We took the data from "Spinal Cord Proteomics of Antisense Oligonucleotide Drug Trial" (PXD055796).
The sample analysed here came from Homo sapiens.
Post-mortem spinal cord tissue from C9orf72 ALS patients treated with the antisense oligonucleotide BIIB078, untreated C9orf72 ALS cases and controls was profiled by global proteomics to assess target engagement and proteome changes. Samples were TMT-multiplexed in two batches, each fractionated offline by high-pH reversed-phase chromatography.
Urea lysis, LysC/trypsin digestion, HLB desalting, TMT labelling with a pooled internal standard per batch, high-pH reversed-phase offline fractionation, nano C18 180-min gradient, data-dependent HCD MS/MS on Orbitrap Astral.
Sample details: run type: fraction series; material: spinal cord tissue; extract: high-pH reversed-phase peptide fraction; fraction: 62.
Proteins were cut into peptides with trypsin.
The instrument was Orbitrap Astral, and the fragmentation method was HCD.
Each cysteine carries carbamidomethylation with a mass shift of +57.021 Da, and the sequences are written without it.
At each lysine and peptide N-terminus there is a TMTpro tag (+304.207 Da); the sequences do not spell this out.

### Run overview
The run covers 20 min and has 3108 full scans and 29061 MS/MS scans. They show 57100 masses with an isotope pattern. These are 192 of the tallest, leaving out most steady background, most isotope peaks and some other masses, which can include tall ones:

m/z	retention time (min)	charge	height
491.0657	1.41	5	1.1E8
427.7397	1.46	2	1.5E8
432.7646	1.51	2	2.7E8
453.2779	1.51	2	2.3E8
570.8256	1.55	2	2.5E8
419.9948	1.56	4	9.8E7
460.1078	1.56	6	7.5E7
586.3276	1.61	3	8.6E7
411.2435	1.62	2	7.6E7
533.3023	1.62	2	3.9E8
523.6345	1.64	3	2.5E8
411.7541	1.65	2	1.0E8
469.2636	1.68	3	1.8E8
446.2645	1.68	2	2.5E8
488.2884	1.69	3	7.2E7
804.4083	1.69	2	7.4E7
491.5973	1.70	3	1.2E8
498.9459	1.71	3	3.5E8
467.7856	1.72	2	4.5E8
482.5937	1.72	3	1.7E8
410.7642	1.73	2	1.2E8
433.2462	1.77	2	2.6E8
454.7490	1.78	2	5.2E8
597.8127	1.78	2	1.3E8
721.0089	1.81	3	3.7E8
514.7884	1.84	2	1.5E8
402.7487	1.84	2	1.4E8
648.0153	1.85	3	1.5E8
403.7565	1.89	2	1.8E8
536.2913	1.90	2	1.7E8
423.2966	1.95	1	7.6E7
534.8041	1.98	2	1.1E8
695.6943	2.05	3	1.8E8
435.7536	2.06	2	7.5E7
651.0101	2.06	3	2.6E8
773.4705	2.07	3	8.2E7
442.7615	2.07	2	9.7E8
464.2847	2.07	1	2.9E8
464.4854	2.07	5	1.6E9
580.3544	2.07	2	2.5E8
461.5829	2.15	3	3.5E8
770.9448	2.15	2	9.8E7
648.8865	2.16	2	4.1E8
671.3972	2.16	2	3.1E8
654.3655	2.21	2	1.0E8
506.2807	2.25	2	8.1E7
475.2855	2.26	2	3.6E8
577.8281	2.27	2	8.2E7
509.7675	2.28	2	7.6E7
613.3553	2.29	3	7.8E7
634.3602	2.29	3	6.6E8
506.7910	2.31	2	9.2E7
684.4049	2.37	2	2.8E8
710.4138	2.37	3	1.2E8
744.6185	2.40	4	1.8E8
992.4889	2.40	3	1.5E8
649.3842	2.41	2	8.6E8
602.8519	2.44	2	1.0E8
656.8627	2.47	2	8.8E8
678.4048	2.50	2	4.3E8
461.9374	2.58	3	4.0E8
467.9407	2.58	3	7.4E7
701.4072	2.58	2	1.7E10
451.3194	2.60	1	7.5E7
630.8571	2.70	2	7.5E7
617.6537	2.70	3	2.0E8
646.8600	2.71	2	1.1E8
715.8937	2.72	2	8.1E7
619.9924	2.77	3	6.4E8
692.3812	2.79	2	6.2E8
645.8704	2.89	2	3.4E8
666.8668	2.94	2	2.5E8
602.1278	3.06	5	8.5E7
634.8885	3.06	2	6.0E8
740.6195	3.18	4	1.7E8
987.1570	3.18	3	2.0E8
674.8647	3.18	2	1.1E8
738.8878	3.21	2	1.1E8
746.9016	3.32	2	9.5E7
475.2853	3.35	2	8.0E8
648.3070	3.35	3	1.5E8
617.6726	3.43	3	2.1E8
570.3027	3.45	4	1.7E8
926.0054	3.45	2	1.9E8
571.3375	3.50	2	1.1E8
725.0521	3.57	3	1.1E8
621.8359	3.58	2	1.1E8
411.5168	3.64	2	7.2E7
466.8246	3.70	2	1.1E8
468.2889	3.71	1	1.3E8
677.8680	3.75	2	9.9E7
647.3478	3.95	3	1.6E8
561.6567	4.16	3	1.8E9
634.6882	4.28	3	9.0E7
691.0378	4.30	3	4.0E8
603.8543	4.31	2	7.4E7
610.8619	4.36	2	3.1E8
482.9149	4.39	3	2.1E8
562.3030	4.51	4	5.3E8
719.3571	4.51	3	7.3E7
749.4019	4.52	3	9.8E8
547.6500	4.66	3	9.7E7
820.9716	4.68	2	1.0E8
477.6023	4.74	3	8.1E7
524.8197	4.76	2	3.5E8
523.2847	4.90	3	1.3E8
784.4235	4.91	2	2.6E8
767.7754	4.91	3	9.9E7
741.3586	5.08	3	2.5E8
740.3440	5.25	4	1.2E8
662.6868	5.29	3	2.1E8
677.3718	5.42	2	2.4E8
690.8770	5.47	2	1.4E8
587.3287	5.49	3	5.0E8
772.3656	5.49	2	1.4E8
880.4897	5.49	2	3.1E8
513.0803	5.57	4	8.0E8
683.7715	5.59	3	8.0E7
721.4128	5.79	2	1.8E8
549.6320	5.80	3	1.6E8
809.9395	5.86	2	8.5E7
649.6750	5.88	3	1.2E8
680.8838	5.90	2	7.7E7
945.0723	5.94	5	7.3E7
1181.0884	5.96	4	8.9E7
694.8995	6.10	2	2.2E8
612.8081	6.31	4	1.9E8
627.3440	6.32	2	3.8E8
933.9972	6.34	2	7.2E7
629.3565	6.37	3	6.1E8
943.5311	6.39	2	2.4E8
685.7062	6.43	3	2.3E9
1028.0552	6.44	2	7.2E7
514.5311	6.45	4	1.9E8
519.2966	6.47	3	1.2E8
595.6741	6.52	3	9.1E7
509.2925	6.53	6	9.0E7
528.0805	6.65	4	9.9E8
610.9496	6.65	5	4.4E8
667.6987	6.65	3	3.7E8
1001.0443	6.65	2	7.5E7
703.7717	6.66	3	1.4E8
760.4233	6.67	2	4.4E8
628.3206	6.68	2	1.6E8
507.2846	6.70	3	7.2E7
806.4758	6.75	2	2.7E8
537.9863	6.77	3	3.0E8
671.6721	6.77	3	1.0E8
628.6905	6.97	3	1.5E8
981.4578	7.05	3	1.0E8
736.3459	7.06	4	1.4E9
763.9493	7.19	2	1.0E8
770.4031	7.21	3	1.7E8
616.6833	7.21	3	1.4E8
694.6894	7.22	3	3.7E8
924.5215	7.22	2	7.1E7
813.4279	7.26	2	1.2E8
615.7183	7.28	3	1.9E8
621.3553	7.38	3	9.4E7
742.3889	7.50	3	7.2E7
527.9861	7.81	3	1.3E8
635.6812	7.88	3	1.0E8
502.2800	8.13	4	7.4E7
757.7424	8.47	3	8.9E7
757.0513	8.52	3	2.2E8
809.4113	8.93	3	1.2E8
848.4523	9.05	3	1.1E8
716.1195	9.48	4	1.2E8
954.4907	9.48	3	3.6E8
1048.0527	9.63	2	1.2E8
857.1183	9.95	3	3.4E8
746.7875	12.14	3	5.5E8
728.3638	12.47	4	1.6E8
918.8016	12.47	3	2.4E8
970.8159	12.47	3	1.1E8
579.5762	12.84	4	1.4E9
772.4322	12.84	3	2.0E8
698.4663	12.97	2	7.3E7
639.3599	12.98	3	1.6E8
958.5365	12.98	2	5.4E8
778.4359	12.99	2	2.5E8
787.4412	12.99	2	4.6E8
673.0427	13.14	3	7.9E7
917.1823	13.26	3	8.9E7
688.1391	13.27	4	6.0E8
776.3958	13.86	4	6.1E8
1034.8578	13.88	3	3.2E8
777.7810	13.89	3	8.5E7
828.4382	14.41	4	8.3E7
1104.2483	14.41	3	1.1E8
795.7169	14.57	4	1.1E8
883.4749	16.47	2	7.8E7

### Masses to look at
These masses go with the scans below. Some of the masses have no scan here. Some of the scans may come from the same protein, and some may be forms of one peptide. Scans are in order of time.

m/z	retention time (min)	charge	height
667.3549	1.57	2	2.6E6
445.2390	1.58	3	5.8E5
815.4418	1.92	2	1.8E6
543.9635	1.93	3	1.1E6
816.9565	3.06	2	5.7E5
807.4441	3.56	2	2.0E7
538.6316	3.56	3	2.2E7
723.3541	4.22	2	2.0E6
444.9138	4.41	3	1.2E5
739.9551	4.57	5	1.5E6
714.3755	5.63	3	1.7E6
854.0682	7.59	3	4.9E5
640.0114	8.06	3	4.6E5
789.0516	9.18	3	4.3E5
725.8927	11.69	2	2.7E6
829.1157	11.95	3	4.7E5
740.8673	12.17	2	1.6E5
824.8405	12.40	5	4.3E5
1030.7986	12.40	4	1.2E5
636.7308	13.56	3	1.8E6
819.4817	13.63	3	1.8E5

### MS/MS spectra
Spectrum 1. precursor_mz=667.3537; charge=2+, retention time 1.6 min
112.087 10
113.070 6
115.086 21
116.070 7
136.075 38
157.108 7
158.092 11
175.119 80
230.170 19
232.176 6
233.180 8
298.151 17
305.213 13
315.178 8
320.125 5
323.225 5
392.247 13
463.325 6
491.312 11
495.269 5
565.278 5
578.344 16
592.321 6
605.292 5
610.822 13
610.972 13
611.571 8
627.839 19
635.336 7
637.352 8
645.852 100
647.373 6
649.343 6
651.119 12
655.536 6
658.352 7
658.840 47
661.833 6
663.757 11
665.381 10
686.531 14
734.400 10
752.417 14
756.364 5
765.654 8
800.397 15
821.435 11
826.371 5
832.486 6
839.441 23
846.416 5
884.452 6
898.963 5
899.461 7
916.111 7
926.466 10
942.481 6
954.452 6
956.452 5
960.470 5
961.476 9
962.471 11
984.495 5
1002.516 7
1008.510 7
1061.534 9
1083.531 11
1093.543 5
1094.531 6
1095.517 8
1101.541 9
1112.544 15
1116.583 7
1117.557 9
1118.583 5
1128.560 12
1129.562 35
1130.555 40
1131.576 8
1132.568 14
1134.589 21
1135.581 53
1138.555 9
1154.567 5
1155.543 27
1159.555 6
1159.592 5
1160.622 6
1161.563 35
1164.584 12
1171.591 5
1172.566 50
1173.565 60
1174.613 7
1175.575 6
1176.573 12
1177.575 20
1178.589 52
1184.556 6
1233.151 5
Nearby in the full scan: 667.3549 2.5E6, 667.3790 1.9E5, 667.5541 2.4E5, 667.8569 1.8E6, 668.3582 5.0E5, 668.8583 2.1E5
Peptide: SVSSSSYR[Deamidated]R (90%)
Peak annotations: 175.119 (y1), 658.840 (precursor-NH3++), 136.075 (immonium Y), 839.441 (b6), 578.344 (b3), 752.417 (b5), 392.247 (b1), 305.213 (whole tag), 158.092 (y1-NH3), 821.435 (b6-H2O), 491.312 (b2), 665.381 (b4), 734.400 (b5-H2O), 112.087 (immonium R-NH3), 315.178 (y2-NH3), 1002.516 (b7), 157.108 (y1-H2O), 658.352 (precursor-H2O++), 942.481 (y8), 463.325 (a2), 647.373 (b4-H2O), 756.364 (y6), 1159.592 (b8), 984.495 (b7-H2O), 826.371 (y7-NH3), 495.269 (y3), 565.278 (y4-NH3)

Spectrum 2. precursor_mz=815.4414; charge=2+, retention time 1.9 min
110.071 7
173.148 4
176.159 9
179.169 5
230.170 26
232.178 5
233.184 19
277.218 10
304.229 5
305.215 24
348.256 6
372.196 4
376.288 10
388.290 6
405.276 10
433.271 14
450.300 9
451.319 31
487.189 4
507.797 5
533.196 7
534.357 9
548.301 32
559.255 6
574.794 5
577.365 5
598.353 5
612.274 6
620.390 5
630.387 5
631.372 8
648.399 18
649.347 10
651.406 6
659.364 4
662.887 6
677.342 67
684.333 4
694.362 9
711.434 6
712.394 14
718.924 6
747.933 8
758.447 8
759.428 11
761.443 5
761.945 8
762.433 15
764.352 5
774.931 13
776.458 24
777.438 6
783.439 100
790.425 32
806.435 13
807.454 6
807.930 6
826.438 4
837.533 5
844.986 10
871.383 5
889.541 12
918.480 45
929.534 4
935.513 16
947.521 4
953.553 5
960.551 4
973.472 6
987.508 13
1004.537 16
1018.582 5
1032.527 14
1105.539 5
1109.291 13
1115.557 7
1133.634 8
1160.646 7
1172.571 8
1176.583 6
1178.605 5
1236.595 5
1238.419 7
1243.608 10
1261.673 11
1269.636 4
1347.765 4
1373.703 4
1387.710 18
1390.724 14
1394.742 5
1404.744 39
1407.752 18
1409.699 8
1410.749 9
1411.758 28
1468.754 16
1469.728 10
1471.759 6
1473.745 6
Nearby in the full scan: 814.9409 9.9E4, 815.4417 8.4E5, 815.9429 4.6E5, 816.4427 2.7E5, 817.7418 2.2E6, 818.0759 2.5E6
Peptide: QDEIQNM[Oxidation]K (99%)
Peak annotations: 783.439 (precursor-CH4SO++), 677.342 (b3), 918.480 (b5), 790.425 (b4), 548.301 (b2), 451.319 (y1), 305.215 (whole tag), 776.458 (y4-CH4SO), 648.399 (y3-CH4SO), 1004.537 (a6), 762.433 (a4), 433.271 (b1), 1032.527 (b6), 712.394 (y3), 806.435 (precursor-H2O++), 889.541 (y5-CH4SO), 649.347 (a3), 405.276 (a1), 534.357 (y2-CH4SO), 1115.557 (b7-CH4SO), 1018.582 (y6-CH4SO), 953.553 (y5), 598.353 (y2)

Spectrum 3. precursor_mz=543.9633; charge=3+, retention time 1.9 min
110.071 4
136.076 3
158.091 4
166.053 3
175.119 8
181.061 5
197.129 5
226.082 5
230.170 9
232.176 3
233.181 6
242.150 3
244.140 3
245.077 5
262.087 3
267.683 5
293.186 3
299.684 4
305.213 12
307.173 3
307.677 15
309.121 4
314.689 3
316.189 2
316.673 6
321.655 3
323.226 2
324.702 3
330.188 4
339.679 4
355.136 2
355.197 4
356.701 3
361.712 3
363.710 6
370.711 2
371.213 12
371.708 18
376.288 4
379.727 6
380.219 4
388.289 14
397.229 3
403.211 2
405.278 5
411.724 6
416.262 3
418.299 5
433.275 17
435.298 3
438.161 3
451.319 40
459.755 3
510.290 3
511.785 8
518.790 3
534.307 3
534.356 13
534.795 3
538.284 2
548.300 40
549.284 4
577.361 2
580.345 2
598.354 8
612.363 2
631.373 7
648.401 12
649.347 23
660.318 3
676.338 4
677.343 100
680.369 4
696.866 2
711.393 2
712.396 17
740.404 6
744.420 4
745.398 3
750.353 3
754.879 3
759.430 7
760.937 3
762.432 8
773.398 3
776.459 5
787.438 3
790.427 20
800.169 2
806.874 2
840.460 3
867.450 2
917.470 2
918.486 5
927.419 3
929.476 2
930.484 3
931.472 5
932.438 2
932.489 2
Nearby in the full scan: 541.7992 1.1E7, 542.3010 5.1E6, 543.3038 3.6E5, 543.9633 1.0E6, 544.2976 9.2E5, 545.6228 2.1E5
Same neutral mass as scan 2, at another charge and at about the same time. Recurring here: scan 2's b1, b2, b3, b4, b5, y1, y2 and y3.
Peptide: QDEIQNM[Oxidation]K (99%)
Peak annotations: 677.343 (b3), 548.300 (b2), 451.319 (y1), 649.347 (a3), 790.427 (b4), 433.275 (b1), 712.396 (y3), 534.356 (y2-CH4SO), 305.213 (whole tag), 648.401 (y3-CH4SO), 762.432 (a4), 598.354 (y2), 918.486 (b5), 267.683 (y2-CH4SO++), 245.077 (internal DE), 776.459 (y4-CH4SO), 405.278 (a1), 299.684 (y2++), 324.702 (y3-CH4SO++), 356.701 (y3++), 773.398 (b4-NH3), 262.087 (internal NM[Oxidation]), 242.150 (internal IQ), 660.318 (b3-NH3), 840.460 (y4), 538.284 (precursor-NH3+++), 580.345 (y2-H2O)

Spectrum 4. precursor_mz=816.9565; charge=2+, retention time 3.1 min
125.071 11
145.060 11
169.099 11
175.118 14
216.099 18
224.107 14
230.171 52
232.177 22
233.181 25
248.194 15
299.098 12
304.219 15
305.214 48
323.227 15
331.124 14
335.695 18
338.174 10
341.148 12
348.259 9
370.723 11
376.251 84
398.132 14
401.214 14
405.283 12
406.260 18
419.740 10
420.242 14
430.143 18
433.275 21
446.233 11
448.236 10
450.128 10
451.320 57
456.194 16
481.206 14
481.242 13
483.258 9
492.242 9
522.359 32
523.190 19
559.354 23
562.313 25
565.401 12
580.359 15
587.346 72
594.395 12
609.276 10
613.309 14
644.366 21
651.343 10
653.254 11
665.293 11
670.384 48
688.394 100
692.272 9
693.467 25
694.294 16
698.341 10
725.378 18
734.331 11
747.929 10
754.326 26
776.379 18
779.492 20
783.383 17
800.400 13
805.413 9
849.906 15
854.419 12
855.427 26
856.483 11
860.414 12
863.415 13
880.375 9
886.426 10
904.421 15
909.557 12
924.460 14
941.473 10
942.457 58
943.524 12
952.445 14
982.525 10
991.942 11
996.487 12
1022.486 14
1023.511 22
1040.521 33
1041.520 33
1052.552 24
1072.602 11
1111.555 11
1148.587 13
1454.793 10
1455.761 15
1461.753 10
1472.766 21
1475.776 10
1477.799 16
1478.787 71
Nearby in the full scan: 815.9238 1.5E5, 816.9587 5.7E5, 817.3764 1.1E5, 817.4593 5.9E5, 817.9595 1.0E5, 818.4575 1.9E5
Peptide: QQ[Deamidated]YESVAAK (80%) or something else (20%)
Peak annotations: 451.320 (y1), 305.214 (whole tag), 1041.520 (b6 isotope), 1040.521 (b6), 522.359 (y2), 562.313 (b2), 433.275 (b1), 779.492 (y5), 725.378 (b3), 405.283 (a1), 854.419 (b4), 1111.555 (b7)

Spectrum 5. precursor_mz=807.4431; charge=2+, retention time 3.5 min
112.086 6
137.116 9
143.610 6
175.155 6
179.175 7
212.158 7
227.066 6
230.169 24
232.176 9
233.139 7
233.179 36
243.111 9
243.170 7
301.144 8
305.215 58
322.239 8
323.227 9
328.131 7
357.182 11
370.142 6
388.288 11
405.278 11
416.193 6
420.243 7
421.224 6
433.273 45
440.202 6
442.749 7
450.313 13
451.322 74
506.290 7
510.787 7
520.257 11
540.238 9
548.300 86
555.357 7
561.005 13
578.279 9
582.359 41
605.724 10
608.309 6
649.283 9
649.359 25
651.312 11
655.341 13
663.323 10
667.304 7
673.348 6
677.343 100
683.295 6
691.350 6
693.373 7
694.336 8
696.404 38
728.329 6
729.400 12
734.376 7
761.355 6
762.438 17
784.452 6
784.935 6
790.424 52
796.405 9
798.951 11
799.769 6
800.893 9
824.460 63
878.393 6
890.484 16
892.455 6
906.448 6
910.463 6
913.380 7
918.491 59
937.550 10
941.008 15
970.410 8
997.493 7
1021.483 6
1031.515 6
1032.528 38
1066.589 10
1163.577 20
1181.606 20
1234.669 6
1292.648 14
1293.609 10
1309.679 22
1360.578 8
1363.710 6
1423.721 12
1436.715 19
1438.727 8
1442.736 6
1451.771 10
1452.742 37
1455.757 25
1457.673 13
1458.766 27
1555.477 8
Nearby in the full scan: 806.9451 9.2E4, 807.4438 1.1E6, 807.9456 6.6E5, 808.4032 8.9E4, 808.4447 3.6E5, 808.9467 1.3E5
Against scan 3, the neutral mass is about 16.00 Da lighter. Recurring here: that scan's b1, b2, b3, b4, b5 and y1. Moved by the same mass: that scan's y2 to 582.359, y3 to 696.404, y4 to 824.460.
Peptide: QDEIQNMK (99%)
Peak annotations: 677.343 (b3), 548.300 (b2), 451.322 (y1), 824.460 (y4), 918.491 (b5), 305.215 (whole tag), 790.424 (b4), 433.273 (b1), 582.359 (y2), 1032.528 (b6), 696.404 (y3), 649.359 (a3), 1181.606 (y7), 1163.577 (b7), 890.484 (a5), 405.278 (a1), 937.550 (y5), 1066.589 (y6)

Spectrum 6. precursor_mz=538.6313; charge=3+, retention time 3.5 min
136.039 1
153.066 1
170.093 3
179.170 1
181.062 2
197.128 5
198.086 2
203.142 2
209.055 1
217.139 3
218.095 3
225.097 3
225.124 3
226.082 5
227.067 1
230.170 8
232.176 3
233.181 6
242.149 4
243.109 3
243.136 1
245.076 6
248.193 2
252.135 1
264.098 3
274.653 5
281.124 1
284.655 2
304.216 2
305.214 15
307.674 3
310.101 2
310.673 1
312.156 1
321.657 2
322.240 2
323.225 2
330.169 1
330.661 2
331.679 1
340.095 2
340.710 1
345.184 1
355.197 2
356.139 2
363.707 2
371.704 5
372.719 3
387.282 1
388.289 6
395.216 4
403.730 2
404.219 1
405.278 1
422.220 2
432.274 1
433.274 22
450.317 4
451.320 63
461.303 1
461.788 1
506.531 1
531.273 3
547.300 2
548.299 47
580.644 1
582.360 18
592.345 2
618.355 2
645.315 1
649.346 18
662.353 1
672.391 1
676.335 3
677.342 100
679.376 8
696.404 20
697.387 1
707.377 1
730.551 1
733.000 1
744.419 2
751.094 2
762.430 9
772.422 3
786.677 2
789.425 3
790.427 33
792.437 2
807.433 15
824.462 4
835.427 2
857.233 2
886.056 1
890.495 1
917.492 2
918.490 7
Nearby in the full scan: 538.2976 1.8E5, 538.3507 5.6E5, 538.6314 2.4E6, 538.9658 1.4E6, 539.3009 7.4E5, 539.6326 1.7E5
The same neutral mass as scan 5, at another charge and at about the same time. Shared peaks include scan 5's b2, b3, b4, b5, y1, y2, y3 and y4.
Peptide: QDEIQNMK (99%)
Peak annotations: 677.342 (b3), 451.320 (y1), 548.299 (b2), 790.427 (b4), 433.274 (b1), 696.404 (y3), 649.346 (a3), 582.360 (y2), 807.433 (y4-NH3), 305.214 (whole tag), 762.430 (a4), 679.376 (y3-NH3), 918.490 (b5), 245.076 (internal DE), 242.149 (internal IQ), 824.462 (y4), 243.109 (internal QN), 531.273 (b2-NH3), 772.422 (b4-H2O), 225.124 (internal EI-H2O), 404.219 (y4-NH3++), 405.278 (a1), 243.136 (internal EI), 890.495 (a5), 227.067 (internal DE-H2O)

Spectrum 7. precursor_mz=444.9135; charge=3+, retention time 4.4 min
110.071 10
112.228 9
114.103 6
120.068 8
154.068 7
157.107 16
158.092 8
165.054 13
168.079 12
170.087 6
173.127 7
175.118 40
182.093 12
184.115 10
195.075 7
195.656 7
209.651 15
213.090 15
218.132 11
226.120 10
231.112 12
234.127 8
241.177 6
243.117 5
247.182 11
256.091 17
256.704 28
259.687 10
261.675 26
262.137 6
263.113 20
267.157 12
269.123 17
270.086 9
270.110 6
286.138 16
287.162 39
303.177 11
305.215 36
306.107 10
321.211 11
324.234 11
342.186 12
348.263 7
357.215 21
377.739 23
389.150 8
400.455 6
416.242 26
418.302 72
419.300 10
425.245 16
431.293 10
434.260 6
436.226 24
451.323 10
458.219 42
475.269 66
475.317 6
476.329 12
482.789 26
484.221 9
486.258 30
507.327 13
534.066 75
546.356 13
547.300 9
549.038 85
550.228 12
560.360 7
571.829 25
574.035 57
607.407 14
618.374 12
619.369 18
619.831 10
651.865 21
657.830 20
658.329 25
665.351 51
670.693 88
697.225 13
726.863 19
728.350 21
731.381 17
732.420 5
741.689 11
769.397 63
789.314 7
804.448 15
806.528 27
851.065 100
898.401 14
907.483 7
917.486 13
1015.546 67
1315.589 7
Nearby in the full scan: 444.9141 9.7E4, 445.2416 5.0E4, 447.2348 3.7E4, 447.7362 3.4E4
Peptide: LQEE[Dehydrated]MLQR (75%) or LQE[Dehydrated]EMLQR (10%) or something else (15%)
Peak annotations, assuming the first: 418.302 (b1), 769.397 (b4-NH3), 458.219 (y7++), 175.118 (y1), 305.215 (whole tag), 658.329 (y5), 157.107 (y1-H2O), 898.401 (y7-NH3), 546.356 (b2), 303.177 (y2), 547.300 (y4), 158.092 (y1-NH3)

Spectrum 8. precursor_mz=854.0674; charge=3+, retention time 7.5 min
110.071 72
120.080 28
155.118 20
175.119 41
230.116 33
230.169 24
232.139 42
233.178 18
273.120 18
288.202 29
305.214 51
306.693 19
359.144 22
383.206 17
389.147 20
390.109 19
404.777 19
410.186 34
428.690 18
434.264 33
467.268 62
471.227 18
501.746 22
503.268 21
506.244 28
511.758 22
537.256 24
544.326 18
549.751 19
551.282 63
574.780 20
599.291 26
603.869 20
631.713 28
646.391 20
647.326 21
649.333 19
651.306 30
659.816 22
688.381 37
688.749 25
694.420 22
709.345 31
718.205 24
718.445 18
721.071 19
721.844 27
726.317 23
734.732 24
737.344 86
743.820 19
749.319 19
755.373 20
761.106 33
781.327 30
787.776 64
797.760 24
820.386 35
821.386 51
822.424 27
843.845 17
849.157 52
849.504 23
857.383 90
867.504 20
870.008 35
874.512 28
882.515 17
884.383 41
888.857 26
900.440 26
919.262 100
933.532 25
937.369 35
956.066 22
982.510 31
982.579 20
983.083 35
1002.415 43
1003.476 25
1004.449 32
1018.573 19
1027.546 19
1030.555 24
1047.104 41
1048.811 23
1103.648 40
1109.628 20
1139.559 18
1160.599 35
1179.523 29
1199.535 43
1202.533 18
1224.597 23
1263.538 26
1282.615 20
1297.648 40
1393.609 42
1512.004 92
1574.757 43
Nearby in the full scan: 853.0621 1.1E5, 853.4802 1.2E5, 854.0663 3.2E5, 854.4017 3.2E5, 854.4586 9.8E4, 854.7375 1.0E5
Peptide: YNCDFCVHGNDITLTVDGR (90%)
Peak annotations: 857.383 (b4), 110.071 (immonium H), 305.214 (whole tag), 232.139 (y2), 175.119 (y1), 1297.648 (y12), 1160.599 (y11), 1004.449 (b5), 120.080 (immonium F), 874.512 (y8), 1263.538 (b7), 649.333 (y12++), 843.845 (b11++)

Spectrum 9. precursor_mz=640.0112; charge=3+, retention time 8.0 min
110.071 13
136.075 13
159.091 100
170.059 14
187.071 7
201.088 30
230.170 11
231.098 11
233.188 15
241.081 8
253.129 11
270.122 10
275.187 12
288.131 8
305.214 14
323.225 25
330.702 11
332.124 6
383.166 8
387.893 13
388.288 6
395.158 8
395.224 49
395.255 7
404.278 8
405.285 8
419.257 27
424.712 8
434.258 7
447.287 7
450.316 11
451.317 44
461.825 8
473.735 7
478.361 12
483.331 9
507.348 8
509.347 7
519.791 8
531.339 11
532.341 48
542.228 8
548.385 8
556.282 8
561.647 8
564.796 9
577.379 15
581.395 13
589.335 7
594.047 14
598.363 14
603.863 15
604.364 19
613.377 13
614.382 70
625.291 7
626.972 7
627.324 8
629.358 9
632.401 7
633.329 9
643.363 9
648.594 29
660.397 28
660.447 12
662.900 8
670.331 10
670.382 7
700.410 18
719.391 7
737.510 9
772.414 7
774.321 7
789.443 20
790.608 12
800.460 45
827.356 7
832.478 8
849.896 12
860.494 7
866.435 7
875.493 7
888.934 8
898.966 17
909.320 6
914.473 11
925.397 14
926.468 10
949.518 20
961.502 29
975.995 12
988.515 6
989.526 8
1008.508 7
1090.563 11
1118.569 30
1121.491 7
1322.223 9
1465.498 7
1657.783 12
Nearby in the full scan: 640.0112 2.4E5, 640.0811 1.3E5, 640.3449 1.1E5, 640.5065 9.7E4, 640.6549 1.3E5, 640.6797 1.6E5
Peptide: NLQEAEEWYK (99%)
Peak annotations: 159.091 (immonium W), 614.382 (y2), 532.341 (b2), 800.460 (y3), 451.317 (y1), 1118.569 (b7), 660.397 (b3), 419.257 (b1), 789.443 (b4), 305.214 (whole tag), 136.075 (immonium Y), 1090.563 (a7), 643.363 (b3-NH3), 989.526 (b6), 556.282 (y6-H2O++), 772.414 (b4-NH3), 632.401 (a3)

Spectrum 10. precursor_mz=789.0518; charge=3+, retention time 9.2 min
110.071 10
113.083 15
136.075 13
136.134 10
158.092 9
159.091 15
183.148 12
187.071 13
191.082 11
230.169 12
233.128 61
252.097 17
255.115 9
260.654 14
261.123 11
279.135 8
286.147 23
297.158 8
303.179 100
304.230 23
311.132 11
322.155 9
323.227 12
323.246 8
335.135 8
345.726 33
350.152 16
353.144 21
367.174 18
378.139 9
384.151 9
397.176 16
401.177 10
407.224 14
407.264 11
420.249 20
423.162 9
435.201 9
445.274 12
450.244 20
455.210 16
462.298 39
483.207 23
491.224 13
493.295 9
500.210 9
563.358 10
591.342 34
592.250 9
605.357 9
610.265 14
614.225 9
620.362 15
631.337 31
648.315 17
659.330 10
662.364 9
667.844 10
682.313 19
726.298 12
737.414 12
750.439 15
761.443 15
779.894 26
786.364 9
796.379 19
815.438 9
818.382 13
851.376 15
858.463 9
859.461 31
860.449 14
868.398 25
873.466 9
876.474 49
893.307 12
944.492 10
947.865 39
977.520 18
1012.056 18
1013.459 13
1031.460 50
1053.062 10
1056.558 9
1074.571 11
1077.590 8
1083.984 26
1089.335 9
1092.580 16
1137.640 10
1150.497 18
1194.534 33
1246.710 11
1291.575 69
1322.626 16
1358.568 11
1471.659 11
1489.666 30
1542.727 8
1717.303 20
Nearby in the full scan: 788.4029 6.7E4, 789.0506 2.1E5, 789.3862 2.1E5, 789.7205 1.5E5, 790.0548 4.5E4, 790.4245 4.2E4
Peptide: R[Deamidated]EGIDPTPYYWYTDQR (90%)
Peak annotations: 303.179 (y2), 1291.575 (y9), 233.128 (internal PY-CO), 1031.460 (y7), 876.474 (b5), 462.298 (b1), 591.342 (b2), 1194.534 (y8), 631.337 (b3-NH3), 859.461 (b5-NH3), 1489.666 (y11), 868.398 (y6), 286.147 (y2-NH3), 682.313 (y5), 350.152 (internal YW), 851.376 (y6-NH3), 761.443 (b4), 159.091 (immonium W), 620.362 (a3), 610.265 (internal PYYW), 136.075 (immonium Y), 1013.459 (y7-H2O), 187.071 (internal EG), 1471.659 (y11-H2O), 1074.571 (b7), 261.123 (internal PY), 667.844 (b9++), 563.358 (a2), 401.177 (y3-NH3), 659.330 (b9-NH3++), 1056.558 (b7-H2O), 858.463 (b5-H2O), 322.155 (internal YW-CO), 158.092 (y1-NH3)

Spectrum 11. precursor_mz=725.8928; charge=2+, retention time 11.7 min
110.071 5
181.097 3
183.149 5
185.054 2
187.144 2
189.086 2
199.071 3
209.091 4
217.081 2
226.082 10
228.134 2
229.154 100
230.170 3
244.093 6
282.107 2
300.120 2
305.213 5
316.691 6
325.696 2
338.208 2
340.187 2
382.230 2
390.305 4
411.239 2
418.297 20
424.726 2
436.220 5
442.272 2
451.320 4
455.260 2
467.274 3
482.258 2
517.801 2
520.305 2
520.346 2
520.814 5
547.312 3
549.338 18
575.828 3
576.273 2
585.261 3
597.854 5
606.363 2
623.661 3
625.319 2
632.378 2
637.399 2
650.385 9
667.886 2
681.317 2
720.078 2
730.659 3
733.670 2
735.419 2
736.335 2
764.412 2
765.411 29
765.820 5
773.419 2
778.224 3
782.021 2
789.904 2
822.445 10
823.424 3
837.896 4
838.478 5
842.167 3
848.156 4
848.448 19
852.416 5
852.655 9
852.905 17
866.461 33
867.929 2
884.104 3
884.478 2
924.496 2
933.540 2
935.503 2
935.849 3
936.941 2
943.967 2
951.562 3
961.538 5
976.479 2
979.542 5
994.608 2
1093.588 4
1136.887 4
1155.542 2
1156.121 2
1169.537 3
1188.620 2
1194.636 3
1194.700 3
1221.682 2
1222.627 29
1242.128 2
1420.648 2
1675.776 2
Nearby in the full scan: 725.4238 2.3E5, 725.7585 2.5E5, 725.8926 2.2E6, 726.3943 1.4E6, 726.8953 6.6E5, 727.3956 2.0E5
Peptide: LMTDTINEPI (99%)
Peak annotations: 229.154 (y2), 866.461 (b5), 1222.627 (b8), 765.411 (b4), 418.297 (b1), 848.448 (b5-H2O), 549.338 (b2), 226.082 (internal NE-H2O), 650.385 (b3), 244.093 (internal NE), 961.538 (b6-H2O), 305.213 (whole tag), 979.542 (b6), 1093.588 (b7), 390.305 (a1), 1194.636 (a8), 199.071 (internal TD-H2O), 340.187 (y3-H2O), 228.134 (internal IN), 217.081 (internal TD), 189.086 (internal TD-CO), 632.378 (b3-H2O)

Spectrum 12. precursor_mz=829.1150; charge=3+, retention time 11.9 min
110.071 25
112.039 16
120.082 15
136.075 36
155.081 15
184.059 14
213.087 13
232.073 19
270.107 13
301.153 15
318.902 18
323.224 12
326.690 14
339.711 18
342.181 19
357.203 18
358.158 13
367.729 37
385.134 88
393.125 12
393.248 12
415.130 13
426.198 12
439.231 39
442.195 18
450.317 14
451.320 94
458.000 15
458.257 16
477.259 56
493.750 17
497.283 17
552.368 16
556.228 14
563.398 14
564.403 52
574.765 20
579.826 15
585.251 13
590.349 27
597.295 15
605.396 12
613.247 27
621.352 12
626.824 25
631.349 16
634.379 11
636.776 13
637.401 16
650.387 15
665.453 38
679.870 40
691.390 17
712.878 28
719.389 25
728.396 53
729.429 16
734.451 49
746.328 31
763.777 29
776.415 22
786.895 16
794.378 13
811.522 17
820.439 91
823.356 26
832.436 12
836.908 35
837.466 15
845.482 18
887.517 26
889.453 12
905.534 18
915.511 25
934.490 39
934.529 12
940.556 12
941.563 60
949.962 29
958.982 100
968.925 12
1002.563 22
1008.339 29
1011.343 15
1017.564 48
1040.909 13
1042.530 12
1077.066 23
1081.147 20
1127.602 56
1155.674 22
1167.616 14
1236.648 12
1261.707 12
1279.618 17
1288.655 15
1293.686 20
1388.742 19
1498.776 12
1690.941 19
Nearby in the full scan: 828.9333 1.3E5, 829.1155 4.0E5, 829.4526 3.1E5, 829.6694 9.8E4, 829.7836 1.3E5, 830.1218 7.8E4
Peptide: GDLETLQPGDDVEFTIK (99%)
Peak annotations: 451.320 (y1), 820.439 (b5), 385.134 (internal PGDD), 941.563 (y5), 477.259 (b2), 564.403 (y2), 665.453 (y3), 712.878 (y10++), 613.247 (internal PGDDVE), 590.349 (b3), 719.389 (b4), 915.511 (b6-H2O), 1155.674 (y7), 691.390 (a4), 120.082 (immonium F), 270.107 (internal PGD)

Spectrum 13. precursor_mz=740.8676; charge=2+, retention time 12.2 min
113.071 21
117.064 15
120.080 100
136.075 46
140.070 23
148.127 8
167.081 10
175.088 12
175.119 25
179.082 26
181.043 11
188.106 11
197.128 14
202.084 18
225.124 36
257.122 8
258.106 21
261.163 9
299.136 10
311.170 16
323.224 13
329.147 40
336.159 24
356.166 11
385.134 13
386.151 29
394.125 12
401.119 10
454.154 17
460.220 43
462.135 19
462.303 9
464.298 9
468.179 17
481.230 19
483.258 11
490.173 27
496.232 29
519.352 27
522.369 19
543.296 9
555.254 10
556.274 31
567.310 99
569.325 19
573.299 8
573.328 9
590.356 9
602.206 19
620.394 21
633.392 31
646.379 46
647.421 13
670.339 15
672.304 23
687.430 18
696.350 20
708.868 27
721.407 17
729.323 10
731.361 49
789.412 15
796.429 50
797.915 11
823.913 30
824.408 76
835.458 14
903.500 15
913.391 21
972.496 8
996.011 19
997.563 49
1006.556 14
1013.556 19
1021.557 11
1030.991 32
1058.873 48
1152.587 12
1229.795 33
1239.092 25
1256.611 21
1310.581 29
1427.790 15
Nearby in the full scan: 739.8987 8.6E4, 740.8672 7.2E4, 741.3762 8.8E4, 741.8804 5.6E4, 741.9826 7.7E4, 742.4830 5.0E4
Peptide: DFEQQLSFY (90%)
Peak annotations: 120.080 (immonium F), 567.310 (b2), 824.408 (b4), 136.075 (immonium Y), 329.147 (y2), 696.350 (b3), 1152.587 (b7)

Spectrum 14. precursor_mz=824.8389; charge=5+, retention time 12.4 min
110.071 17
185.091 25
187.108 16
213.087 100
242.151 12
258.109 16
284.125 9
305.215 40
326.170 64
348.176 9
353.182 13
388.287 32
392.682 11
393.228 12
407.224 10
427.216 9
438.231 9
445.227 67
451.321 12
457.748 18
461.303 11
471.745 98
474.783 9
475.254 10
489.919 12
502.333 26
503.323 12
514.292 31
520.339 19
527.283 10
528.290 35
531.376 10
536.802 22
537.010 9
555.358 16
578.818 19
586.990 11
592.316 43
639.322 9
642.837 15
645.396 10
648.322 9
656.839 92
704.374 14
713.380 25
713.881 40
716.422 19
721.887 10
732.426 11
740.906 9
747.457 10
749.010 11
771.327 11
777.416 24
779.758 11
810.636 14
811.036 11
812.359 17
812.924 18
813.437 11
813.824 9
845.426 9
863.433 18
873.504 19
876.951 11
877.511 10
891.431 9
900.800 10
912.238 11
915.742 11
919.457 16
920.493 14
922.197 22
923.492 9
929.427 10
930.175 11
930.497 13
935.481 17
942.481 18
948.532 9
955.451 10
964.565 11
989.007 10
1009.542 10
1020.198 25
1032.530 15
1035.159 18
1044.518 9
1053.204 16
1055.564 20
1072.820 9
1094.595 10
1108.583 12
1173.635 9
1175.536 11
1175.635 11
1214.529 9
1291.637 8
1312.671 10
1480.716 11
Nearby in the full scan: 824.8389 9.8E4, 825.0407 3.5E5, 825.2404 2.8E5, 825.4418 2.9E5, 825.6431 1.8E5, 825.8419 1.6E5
Peptide: LHEEEIQELQAQIQEQHVQIDVDVSKPDLT (90%)
Peak annotations: 471.745 (b5++), 656.839 (b8++), 445.227 (y4), 326.170 (internal PDL), 592.316 (b7++), 713.881 (b9++ isotope), 305.215 (whole tag), 528.290 (b6++), 713.380 (b9++), 777.416 (b10++), 1055.564 (b6), 812.924 (b11++), 942.481 (b5), 110.071 (immonium H), 555.358 (b2), 704.374 (b9-H2O++), 1175.635 (y18-H2O++), 876.951 (b12++), 964.565 (y6), 813.437 (b4), 1312.671 (b8), 407.224 (b4++), 989.007 (b14-NH3++), 427.216 (y4-H2O), 348.176 (y3), 648.322 (b8-NH3++)

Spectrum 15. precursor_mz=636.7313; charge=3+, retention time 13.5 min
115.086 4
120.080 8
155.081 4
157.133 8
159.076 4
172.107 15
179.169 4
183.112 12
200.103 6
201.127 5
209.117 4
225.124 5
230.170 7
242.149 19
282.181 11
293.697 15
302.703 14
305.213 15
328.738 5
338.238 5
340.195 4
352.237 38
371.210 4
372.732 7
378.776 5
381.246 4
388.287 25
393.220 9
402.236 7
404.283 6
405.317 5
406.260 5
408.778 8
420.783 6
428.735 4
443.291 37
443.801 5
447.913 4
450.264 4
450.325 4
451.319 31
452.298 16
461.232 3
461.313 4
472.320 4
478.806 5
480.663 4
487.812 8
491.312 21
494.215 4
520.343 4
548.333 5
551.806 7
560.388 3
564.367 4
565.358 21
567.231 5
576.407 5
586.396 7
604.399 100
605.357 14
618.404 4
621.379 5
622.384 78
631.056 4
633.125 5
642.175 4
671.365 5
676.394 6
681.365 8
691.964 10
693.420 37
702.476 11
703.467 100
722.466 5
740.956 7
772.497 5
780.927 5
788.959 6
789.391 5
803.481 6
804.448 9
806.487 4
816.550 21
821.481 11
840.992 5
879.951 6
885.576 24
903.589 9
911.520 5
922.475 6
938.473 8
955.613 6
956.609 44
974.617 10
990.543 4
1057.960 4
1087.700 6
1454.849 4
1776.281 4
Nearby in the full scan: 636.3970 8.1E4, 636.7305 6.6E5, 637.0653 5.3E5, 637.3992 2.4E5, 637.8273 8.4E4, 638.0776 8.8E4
Peptide: VSLVLSALQAGNK (99%)
Peak annotations: 703.467 (b4), 604.399 (b3), 622.384 (y3), 956.609 (b7-H2O), 693.420 (y4), 451.319 (y1), 885.576 (b6-H2O), 816.550 (b5), 491.312 (b2), 565.358 (y2), 242.149 (internal LQ), 305.213 (whole tag), 172.107 (internal QA-CO), 605.357 (y3-NH3), 821.481 (y5), 974.617 (b7), 804.448 (y5-NH3), 903.589 (b6), 1087.700 (b8), 200.103 (internal QA), 676.394 (y4-NH3), 404.283 (b1), 576.407 (a3), 548.333 (y2-NH3), 159.076 (internal SA), 631.056 (precursor-NH3+++)

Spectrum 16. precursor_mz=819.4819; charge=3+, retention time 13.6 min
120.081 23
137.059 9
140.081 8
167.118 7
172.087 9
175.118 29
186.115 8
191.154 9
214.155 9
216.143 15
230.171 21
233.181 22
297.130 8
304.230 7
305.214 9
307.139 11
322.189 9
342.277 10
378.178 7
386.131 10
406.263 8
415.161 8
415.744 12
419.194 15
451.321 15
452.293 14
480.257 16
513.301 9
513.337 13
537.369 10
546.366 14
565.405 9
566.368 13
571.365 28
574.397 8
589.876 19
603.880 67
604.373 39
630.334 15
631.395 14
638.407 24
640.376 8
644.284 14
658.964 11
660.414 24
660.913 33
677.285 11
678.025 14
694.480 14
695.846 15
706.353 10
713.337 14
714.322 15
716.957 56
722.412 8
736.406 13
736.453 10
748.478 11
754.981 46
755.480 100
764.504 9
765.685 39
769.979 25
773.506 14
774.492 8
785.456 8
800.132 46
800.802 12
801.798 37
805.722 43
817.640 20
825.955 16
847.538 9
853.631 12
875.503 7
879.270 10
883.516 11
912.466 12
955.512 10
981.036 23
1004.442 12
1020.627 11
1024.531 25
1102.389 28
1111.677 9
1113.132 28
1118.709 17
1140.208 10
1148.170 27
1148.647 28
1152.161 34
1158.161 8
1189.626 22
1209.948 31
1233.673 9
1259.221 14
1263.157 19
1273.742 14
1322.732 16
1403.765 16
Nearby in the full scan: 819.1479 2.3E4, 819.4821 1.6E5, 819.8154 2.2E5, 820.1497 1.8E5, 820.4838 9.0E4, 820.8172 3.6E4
Peptide: KLGNNALLLNSVMSAFR (90%)
Peak annotations: 603.880 (b6++), 716.957 (b8++), 660.913 (b7++ isotope), 175.118 (y1), 1024.531 (y9), 660.414 (b7++), 120.081 (immonium F), 480.257 (y4), 773.506 (b9++), 764.504 (b9-H2O++), 305.214 (whole tag), 322.189 (y2), 1233.673 (y11-NH3)

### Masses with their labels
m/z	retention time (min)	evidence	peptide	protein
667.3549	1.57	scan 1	SVSSSSYR[Deamidated]R	VIM
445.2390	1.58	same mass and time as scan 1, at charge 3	SVSSSSYR[Deamidated]R	VIM
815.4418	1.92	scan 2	QDEIQNM[Oxidation]K	VIM
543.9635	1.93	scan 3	QDEIQNM[Oxidation]K	VIM
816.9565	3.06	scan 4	QQ[Deamidated]YESVAAK (uncertain)	VIM, if the peptide is right
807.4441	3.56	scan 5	QDEIQNMK	VIM
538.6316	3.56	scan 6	QDEIQNMK	VIM
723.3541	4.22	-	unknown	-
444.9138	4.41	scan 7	LQEE[Dehydrated]MLQR (site uncertain)	VIM
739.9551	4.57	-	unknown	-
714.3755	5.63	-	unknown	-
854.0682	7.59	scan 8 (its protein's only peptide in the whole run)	YNCDFCVHGNDITLTVDGR	PCYT2 (rests on one peptide)
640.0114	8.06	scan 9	NLQEAEEWYK	VIM (or a close relative)
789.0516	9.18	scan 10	R[Deamidated]EGIDPTPYYWYTDQR	NARS1
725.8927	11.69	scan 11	LMTDTINEPI	NARS1
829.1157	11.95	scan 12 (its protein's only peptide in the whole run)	GDLETLQPGDDVEFTIK	CSDE1 (rests on one peptide)
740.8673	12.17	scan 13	DFEQQLSFY	VPS35L
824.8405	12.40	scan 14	LHEEEIQELQAQIQEQHVQIDVDVSKPDLT	VIM
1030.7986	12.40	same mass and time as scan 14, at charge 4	LHEEEIQELQAQIQEQHVQIDVDVSKPDLT	VIM
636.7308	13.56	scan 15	VSLVLSALQAGNK	TLN2
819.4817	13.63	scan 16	KLGNNALLLNSVMSAFR	VPS35L

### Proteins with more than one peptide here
- Scans 1, 2, 3, 5, 6, 7, 9 and 14: 5 peptides of Vimentin (VIM, P08670). These scans cover residues 5-13, 189-196, 237-266, 283-292 and 366-373 of its 466 residues. 1 of the peptides could also come from a close relative. Scan 4 may belong here too.
- Scans 10 and 11: 2 peptides of Asparagine--tRNA ligase, cytoplasmic (NARS1, O43776). These scans cover residues 426-435 and 491-506 of its 548 residues.
- Scans 13 and 16: 2 peptides of VPS35 endosomal protein-sorting factor-like (VPS35L, Q7Z3J2). These scans cover residues 420-436 and 649-657 of its 963 residues.